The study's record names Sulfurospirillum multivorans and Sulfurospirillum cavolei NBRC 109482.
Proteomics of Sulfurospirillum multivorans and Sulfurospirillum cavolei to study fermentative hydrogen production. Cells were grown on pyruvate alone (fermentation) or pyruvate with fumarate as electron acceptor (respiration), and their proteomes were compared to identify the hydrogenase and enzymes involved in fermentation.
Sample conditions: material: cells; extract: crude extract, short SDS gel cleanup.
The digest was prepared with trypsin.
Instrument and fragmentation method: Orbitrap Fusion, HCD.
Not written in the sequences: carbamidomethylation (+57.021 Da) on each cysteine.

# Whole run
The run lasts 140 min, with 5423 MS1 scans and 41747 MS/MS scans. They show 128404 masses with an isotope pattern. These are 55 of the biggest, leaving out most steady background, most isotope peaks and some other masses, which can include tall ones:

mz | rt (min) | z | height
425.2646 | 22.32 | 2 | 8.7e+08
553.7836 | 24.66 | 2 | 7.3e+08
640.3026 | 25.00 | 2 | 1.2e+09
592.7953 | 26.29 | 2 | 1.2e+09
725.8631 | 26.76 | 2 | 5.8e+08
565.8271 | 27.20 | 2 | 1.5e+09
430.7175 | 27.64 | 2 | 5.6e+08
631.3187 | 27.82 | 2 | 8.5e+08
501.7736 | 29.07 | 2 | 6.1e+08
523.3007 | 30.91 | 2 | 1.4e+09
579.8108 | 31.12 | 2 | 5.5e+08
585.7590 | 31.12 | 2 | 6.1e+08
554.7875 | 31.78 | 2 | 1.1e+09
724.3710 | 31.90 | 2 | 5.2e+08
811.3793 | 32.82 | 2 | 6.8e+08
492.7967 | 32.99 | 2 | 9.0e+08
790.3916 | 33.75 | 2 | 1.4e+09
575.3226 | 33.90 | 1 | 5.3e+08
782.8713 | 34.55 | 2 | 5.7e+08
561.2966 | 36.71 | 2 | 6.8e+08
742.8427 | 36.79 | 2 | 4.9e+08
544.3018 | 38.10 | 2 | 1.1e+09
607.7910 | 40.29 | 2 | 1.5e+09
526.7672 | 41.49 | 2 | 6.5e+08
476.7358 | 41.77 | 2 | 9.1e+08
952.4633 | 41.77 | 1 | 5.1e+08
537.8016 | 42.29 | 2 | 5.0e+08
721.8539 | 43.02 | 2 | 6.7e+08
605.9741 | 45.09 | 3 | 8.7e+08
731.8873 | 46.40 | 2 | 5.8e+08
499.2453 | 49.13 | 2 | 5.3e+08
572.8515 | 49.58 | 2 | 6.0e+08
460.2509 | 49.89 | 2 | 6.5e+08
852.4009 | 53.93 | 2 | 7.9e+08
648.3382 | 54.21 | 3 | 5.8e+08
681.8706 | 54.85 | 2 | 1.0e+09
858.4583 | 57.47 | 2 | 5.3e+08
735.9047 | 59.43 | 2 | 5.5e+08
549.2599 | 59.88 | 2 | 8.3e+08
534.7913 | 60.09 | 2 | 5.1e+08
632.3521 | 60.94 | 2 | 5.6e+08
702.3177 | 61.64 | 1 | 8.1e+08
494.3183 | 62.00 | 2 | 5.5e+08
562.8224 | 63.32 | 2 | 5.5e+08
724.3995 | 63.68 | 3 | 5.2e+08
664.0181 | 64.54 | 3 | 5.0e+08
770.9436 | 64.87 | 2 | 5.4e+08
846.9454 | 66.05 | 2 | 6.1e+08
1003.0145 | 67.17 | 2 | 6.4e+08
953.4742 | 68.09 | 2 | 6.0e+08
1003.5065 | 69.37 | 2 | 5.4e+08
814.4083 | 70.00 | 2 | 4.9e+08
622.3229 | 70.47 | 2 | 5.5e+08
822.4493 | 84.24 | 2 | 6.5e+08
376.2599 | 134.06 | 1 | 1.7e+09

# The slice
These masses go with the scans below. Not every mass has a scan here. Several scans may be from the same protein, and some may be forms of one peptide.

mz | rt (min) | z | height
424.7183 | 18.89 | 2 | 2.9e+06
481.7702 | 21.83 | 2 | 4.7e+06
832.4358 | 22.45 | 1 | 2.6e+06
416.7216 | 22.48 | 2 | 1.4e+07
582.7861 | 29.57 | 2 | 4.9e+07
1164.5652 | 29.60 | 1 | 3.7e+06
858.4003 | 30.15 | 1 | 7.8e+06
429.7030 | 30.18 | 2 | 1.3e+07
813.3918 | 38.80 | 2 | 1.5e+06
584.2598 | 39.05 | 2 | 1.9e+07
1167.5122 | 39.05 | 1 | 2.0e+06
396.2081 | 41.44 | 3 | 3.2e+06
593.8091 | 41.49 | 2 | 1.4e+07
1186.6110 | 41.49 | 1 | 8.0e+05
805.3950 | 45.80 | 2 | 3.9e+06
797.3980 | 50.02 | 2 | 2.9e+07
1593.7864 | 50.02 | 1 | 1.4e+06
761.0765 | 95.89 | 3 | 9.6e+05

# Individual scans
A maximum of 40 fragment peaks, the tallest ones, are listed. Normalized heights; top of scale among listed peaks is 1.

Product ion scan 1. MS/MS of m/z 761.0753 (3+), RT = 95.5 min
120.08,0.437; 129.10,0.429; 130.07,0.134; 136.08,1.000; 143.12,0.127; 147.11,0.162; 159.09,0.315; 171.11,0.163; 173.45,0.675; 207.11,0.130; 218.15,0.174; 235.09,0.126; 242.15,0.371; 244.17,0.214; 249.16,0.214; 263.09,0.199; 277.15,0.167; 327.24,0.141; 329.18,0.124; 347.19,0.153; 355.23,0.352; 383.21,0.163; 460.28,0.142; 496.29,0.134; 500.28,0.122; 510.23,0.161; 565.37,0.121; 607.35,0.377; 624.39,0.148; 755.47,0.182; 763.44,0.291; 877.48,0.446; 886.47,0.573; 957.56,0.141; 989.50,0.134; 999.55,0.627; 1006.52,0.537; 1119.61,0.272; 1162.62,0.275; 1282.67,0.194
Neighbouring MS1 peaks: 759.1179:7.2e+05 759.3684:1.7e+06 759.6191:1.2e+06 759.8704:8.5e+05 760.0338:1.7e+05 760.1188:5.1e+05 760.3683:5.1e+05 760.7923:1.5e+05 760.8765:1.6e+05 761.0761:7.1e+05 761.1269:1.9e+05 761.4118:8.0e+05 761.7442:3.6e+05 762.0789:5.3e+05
Assignments: y1 147.11 | y2 218.15 | y3 347.19 | y4 460.28 | y5 607.35 | y7 763.44 | y8 877.48 | y9 1006.52 | y10 1119.61 | y11 1282.67 | b2 263.09 | b7 886.47 | b8 999.55 | b8 2+ 500.28 | b9 1162.62 | y1-H2O 129.10 | y3-H2O 329.18 | y9-NH3 989.50 | a2 235.09 | internal-IY-CO 249.16 | internal-IY 277.15 | internal-PVW 383.21 | internal-PVWI 496.29 | imm F 120.08 | imm Y 136.08 | imm W 159.09
Sequence: MMLKPVWIYLENGVFLEAK
Reliability: 0.99
Could also be: none found
Protein: Carbamoyl phosphate synthase small chain (carA, A0AA86E0F3)

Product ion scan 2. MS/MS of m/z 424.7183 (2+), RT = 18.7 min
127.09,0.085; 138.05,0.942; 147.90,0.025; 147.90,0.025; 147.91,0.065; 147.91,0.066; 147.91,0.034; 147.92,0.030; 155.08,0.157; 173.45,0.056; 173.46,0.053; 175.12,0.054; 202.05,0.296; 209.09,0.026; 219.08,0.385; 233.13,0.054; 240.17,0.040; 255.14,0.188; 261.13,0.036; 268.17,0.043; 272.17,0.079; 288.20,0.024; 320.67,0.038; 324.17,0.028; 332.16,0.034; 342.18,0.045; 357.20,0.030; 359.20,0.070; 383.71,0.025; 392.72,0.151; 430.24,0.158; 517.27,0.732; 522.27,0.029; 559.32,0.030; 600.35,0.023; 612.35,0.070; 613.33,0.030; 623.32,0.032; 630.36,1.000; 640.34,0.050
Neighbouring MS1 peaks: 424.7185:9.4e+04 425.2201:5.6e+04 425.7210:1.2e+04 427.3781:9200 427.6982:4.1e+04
Assignments: y1 175.12 | y2 272.17 | y3 359.20 | y4 430.24 | y5 517.27 | y6 630.36 | b2 219.08 | b3 332.16 | y2-NH3 255.14 | y3-NH3 342.18 | y6-H2O 612.35 | y6-NH3 613.33 | b2-CH4SO 155.08 | b3-CH4SO 268.17 | parent-CH4SO 2+ 392.72 | internal-M(ox)L-CO 233.13 | internal-M(ox)L 261.13
Sequence: AM(ox)LSASPR
Reliability: 0.99
Could also be: none found
Protein: Carbamoyl phosphate synthase small chain (carA, A0AA86E0F3)

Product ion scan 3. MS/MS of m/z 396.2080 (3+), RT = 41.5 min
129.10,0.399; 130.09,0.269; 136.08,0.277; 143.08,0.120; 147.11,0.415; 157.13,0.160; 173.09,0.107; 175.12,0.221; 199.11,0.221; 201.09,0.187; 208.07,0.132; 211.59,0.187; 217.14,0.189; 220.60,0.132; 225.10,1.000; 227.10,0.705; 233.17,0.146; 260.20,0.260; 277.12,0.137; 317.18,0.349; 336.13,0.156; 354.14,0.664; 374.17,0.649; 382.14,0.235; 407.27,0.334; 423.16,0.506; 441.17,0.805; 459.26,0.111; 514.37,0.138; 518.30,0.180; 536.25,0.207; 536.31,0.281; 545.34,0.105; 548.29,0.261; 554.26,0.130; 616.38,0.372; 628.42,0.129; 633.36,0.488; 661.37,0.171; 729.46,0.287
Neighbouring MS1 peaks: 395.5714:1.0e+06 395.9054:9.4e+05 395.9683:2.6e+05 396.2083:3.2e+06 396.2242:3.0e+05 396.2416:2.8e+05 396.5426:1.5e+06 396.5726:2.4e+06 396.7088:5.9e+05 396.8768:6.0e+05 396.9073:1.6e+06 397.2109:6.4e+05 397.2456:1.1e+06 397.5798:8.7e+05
Assignments: y1 147.11 | y2 260.20 | y3 407.27 | y4 536.31 | y5 633.36 | y5 2+ 317.18 | b2 225.10 | b3 354.14 | b4 441.17 | b5 554.26 | y1-H2O 129.10 | y1-NH3 130.09 | y4-H2O 518.30 | b3-H2O 336.13 | b4-H2O 423.16 | b5-H2O 536.25 | internal-PE-CO 199.11 | internal-PE 227.10 | internal-EF 277.12 | internal-PEF 374.17
Sequence: SHESLPEFLK
Reliability: 0.99
Could also be: none found
Protein: Carbamoyl phosphate synthase small chain (carA, A0AA86E0F3)

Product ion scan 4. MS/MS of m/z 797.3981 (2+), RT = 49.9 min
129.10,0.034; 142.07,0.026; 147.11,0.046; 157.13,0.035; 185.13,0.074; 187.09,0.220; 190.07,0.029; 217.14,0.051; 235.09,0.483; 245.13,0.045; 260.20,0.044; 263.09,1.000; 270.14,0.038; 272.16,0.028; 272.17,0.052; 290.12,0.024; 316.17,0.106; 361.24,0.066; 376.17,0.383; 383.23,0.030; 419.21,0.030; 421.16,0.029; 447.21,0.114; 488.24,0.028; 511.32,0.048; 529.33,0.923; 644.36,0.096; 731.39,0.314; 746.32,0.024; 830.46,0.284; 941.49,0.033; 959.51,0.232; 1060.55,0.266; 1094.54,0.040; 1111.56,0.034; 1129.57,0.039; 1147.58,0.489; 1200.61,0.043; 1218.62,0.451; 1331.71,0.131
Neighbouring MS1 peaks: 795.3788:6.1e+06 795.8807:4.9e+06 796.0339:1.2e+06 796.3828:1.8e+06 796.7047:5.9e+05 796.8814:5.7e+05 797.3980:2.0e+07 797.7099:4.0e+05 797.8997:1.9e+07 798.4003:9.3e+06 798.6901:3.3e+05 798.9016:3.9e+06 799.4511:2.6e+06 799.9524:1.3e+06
Assignments: y1 147.11 | y2 260.20 | y3 361.24 | y5 529.33 | y6 644.36 | y7 731.39 | y8 830.46 | y9 959.51 | y10 1060.55 | y11 1147.58 | y12 1218.62 | y13 1331.71 | b2 263.09 | b3 376.17 | b4 447.21 | y1-H2O 129.10 | y5-H2O 511.32 | y9-H2O 941.49 | y11-H2O 1129.57 | y12-H2O 1200.61 | b7-H2O 746.32 | a2 235.09 | a4 419.21 | internal-IA-CO 157.13 | internal-IA 185.13 | internal-MI-CO 217.14 | internal-MI 245.13 | internal-PAT 270.14 | internal-IAS 272.16 | internal-MIA 316.17 | internal-PATL 383.23
Sequence: MMIASTEVSDPATLK
Reliability: 0.99
Could also be: none found
Protein: Carbamoyl phosphate synthase small chain (carA, A0AA86E0F3)

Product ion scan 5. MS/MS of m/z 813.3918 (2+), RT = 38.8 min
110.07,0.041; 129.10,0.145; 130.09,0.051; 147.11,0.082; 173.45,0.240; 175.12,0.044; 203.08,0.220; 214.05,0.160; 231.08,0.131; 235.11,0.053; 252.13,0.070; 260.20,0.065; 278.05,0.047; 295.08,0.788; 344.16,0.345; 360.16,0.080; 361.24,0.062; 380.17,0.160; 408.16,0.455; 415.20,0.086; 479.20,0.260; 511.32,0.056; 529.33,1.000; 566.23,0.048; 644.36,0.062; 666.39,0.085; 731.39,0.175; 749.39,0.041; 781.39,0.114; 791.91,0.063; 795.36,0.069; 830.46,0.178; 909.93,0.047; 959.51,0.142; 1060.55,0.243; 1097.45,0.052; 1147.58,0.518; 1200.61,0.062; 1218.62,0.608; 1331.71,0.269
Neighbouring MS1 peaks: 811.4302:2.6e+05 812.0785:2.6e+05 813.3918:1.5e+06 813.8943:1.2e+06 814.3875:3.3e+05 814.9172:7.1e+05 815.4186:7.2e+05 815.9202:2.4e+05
Against scan 4, the neutral mass is about 31.99 Da heavier. The peaks in common include scan 4's y6, y7, y8, y9, y10, y11, y12 and y13. Moved by the same mass: that scan's b2 to 295.08, b3 to 408.16, b4 to 479.20.
Assignments: y1 147.11 | y2 260.20 | y3 361.24 | y5 529.33 | y6 644.36 | y7 731.39 | y8 830.46 | y9 959.51 | y10 1060.55 | y11 1147.58 | y12 1218.62 | y13 1331.71 | b2 295.08 | b3 408.16 | b4 479.20 | b5 566.23 | b10 1097.45 | y1-H2O 129.10 | y1-NH3 130.09 | y5-H2O 511.32 | y12-H2O 1200.61 | b2-CH4SO 231.08 | b3-CH4SO 344.16 | b4-CH4SO 415.20 | a3 380.17 | parent-CH4SO 2+ 781.39
Sequence: M(ox)M(ox)IASTEVSDPATLK
Reliability: 0.99
Could also be: none found
Protein: Carbamoyl phosphate synthase small chain (carA, A0AA86E0F3)

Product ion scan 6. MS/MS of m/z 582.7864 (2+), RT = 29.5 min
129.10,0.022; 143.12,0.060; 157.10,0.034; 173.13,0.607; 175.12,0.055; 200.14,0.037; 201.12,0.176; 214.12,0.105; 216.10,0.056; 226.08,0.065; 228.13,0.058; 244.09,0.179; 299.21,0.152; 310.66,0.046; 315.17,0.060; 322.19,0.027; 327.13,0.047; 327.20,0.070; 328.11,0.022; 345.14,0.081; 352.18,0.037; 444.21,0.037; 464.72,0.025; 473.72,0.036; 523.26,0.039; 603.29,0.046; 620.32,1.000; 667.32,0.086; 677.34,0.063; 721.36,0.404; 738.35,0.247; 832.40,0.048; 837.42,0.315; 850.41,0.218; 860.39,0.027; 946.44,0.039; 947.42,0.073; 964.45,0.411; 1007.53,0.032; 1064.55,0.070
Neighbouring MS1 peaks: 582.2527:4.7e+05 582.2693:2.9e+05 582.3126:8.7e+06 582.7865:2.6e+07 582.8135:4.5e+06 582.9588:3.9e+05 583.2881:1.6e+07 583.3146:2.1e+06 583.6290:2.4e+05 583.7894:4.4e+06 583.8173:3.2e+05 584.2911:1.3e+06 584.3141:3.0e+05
Assignments: y1 175.12 | y2 322.19 | y4 523.26 | y5 620.32 | y5 2+ 310.66 | y6 721.36 | y7 850.41 | y8 964.45 | b2 201.12 | b3 315.17 | b4 444.21 | y5-NH3 603.29 | y6-H2O 2+ 352.18 | y7-H2O 832.40 | y8-H2O 946.44 | y8-NH3 947.42 | y8-H2O 2+ 473.72 | a2 173.13 | internal-LN-CO 200.14 | internal-NE-CO 216.10 | internal-NE-H2O 226.08 | internal-LN 228.13 | internal-NE 244.09 | internal-NET-H2O 327.13 | internal-NET 345.14
Sequence: SLNETPSNFR
Reliability: 0.99
Could also be: none found
Protein: Carbamoyl phosphate synthase small chain (carA, A0AA86E0F3)
Probable second peptide in the scan: VGGIVANNTYR (2+), giving b2 157.10 | b3 214.12 | b4 327.20 | y5 667.32 | y6 738.35 | y7 837.42 | y9 1007.53 | y10 1064.55

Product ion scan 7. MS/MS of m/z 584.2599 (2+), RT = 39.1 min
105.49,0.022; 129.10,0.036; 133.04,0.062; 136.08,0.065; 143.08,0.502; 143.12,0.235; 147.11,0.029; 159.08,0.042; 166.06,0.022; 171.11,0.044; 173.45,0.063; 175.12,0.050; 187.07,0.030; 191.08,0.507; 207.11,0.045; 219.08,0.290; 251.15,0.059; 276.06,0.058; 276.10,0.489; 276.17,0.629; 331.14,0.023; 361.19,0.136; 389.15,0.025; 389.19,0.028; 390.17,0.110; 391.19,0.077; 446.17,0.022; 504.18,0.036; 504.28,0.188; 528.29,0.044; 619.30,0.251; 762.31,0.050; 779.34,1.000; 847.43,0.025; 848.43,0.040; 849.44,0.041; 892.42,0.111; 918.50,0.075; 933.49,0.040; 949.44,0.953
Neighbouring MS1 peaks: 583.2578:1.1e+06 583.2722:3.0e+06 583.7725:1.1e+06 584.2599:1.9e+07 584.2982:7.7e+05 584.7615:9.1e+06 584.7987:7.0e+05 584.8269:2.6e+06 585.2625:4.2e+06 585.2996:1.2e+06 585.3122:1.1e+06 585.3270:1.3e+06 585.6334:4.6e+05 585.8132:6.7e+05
Assignments: y1 175.12 | y2 276.17 | y3 391.19 | y4 504.28 | y5 619.30 | y6 779.34 | y6 2+ 390.17 | y7 892.42 | y8 949.44 | b2 219.08 | b3 276.10 | b4 389.19 | y6-NH3 762.31 | a2 191.08 | a4 361.19 | internal-GI-CO 143.12 | internal-GI 171.11 | internal-CD 276.06 | internal-GIC 331.14 | internal-ICD 389.15 | internal-GICD 446.17 | internal-CDID 504.18 | imm C(cam) 133.04
Sequence: SMGICDIDTR
Reliability: 0.99
Could also be: none found
Protein: Carbamoyl phosphate synthase small chain (carA, A0AA86E0F3)

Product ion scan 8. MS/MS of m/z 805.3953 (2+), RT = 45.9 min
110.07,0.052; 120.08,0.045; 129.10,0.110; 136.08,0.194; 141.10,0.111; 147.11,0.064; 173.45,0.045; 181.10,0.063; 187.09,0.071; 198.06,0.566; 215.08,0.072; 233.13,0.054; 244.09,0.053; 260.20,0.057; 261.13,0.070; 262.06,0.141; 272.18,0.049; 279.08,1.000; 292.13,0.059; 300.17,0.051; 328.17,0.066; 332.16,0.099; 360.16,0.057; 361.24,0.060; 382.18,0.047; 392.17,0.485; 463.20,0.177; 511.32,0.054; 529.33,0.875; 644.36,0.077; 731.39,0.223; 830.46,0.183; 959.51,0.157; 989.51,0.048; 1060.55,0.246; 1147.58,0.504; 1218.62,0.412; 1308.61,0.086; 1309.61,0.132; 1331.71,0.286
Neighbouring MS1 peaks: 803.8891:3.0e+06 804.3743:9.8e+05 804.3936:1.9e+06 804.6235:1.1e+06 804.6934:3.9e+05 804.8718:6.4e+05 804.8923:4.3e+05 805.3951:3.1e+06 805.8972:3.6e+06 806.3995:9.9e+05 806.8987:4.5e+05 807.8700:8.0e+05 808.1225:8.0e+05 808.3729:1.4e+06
Compared with scan 5, the neutral mass is about 15.99 Da lighter. The peaks in common include that scan's y6, y7, y8, y9, y10, y11, y12 and y13. Moved by the same mass: that scan's b2 to 279.08, b3 to 392.17, b4 to 463.20.
Assignments: y1 147.11 | y2 260.20 | y3 361.24 | y5 529.33 | y6 644.36 | y7 731.39 | y8 830.46 | y9 959.51 | y10 1060.55 | y11 1147.58 | y12 1218.62 | y13 1331.71 | b2 279.08 | b3 392.17 | b4 463.20 | y1-H2O 129.10 | y5-H2O 511.32 | b2-CH4SO 215.08 | b3-CH4SO 328.17 | internal-M(ox)I-CO 233.13 | internal-M(ox)I 261.13 | internal-M(ox)IA 332.16
Sequence: MM(ox)IASTEVSDPATLK
Reliability: 0.75
Could also be: M(ox)MIASTEVSDPATLK (confidence 0.25)
Same sequence; the site is what is uncertain.
Protein: Carbamoyl phosphate synthase small chain (carA, A0AA86E0F3)

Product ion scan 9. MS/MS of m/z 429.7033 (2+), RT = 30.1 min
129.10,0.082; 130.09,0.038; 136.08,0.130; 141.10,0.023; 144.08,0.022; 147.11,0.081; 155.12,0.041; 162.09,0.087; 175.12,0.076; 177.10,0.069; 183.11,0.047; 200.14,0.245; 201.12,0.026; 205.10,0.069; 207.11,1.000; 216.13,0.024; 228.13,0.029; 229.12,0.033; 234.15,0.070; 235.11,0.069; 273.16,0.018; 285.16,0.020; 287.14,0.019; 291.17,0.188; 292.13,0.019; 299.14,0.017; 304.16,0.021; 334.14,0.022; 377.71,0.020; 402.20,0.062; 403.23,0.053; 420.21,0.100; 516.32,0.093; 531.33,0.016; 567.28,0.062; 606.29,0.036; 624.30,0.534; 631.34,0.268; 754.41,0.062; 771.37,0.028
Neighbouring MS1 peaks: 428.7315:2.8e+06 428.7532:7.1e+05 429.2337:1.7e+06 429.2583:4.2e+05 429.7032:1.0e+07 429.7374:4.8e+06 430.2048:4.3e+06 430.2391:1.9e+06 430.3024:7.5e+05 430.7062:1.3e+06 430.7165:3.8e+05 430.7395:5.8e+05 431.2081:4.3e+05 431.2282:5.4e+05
Assignments: y1 147.11 | y2 234.15 | y3 291.17 | y4 420.21 | y5 567.28 | y6 624.30 | y7 771.37 | b2 235.11 | b3 292.13 | y1-H2O 129.10 | y1-NH3 130.09 | y2-H2O 216.13 | y3-H2O 273.16 | y4-H2O 402.20 | y6-H2O 606.29 | a2 207.11 | internal-FG-CO 177.10 | internal-FG 205.10 | internal-GFE 334.14
Sequence: SFGFEGSK
Reliability: 0.99
Could also be: none found
Protein: Carbamoyl phosphate synthase small chain (carA, A0AA86E0F3)

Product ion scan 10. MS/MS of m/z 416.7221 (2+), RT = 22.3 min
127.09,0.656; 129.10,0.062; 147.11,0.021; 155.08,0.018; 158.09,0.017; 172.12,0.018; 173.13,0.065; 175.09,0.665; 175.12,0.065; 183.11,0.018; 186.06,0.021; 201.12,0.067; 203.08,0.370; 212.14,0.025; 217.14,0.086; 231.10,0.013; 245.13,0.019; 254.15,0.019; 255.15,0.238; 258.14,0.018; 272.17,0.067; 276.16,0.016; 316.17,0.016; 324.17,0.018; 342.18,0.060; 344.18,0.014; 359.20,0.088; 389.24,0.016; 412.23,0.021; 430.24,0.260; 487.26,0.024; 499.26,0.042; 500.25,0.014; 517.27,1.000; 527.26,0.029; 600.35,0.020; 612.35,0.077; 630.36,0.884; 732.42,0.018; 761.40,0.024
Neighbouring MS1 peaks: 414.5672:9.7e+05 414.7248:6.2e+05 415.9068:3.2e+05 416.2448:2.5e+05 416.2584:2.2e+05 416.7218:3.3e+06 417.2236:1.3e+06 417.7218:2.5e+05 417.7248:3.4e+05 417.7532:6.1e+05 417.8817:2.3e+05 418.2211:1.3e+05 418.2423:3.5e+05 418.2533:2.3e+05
Compared with scan 2, this peptide measures about 15.99 Da lighter. The peaks in common include that scan's y1, y2, y3, y4, y5 and y6. Shifted by that mass: that scan's b2 to 203.08, b3 to 316.17.
Assignments: y1 175.12 | y2 272.17 | y3 359.20 | y4 430.24 | y5 517.27 | y6 630.36 | y7 761.40 | b2 203.08 | b3 316.17 | y1-NH3 158.09 | y2-NH3 255.15 | y3-NH3 342.18 | y4-H2O 412.23 | y5-H2O 499.26 | y5-NH3 500.25 | y6-H2O 612.35 | a2 175.09 | internal-LS-CO 173.13 | internal-LS-H2O 183.11 | internal-LS 201.12 | internal-ML-CO 217.14 | internal-ML 245.13
Sequence: AMLSASPR
Reliability: 0.99
Could also be: none found
Protein: Carbamoyl phosphate synthase small chain (carA, A0AA86E0F3)

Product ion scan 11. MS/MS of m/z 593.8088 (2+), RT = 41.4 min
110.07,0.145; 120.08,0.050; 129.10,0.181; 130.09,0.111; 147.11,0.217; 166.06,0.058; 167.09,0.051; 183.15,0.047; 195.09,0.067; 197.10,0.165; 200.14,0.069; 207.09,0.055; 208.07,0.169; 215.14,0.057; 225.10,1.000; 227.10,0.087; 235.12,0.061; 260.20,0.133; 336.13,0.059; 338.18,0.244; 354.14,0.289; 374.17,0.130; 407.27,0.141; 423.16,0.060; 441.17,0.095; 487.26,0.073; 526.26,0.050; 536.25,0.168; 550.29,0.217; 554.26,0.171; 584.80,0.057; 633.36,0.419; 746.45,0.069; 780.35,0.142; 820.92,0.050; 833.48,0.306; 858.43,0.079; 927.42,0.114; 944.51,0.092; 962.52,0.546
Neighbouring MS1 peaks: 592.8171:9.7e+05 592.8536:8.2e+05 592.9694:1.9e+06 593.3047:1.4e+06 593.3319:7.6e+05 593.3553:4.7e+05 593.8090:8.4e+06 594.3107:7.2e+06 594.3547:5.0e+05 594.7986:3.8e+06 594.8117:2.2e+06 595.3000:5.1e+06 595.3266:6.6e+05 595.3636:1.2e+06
Same neutral mass as scan 3, in a different charge state and at about the same time. The peaks in common include that scan's b2, b3, b4, b5, y1, y2, y3 and y5.
Assignments: y1 147.11 | y2 260.20 | y3 407.27 | y5 633.36 | y6 746.45 | y7 833.48 | y8 962.52 | y9 2+ 550.29 | b2 225.10 | b3 354.14 | b4 441.17 | b5 554.26 | b7 780.35 | b8 927.42 | y1-H2O 129.10 | y1-NH3 130.09 | y8-H2O 944.51 | b2-H2O 207.09 | b3-H2O 336.13 | b4-H2O 423.16 | b5-H2O 536.25 | a2 197.10 | a5 526.26 | parent-H2O 2+ 584.80 | internal-PE 227.10 | internal-PEF 374.17 | internal-LPEF 487.26 | imm H 110.07 | imm F 120.08
Sequence: SHESLPEFLK
Reliability: 0.99
Could also be: none found
Protein: Carbamoyl phosphate synthase small chain (carA, A0AA86E0F3)

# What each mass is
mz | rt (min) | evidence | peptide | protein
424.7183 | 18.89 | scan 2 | AM(ox)LSASPR | carA
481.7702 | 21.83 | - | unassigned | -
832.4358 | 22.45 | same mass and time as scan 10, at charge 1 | AMLSASPR | carA
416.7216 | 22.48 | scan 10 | AMLSASPR | carA
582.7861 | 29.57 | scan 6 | SLNETPSNFR | carA
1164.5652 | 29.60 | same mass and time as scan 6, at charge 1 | SLNETPSNFR | carA
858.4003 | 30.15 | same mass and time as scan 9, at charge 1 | SFGFEGSK | carA
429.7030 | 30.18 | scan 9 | SFGFEGSK | carA
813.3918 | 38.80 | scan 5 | M(ox)M(ox)IASTEVSDPATLK | carA
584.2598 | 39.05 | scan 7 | SMGICDIDTR | carA
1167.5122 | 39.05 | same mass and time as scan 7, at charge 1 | SMGICDIDTR | carA
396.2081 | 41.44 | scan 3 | SHESLPEFLK | carA
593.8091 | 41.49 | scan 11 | SHESLPEFLK | carA
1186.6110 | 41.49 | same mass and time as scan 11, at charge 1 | SHESLPEFLK | carA
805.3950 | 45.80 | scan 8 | MM(ox)IASTEVSDPATLK (site uncertain) | carA
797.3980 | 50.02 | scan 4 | MMIASTEVSDPATLK | carA
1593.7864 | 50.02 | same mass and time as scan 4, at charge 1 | MMIASTEVSDPATLK | carA
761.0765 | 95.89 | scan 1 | MMLKPVWIYLENGVFLEAK | carA

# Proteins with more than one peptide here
- Scans 1, 2, 3, 4, 5, 6, 7, 8, 9, 10 and 11: 7 peptides of Carbamoyl phosphate synthase small chain (carA, A0AA86E0F3). These scans cover residues 1-27, 85-104, 108-117 and 130-152 of its 376 residues.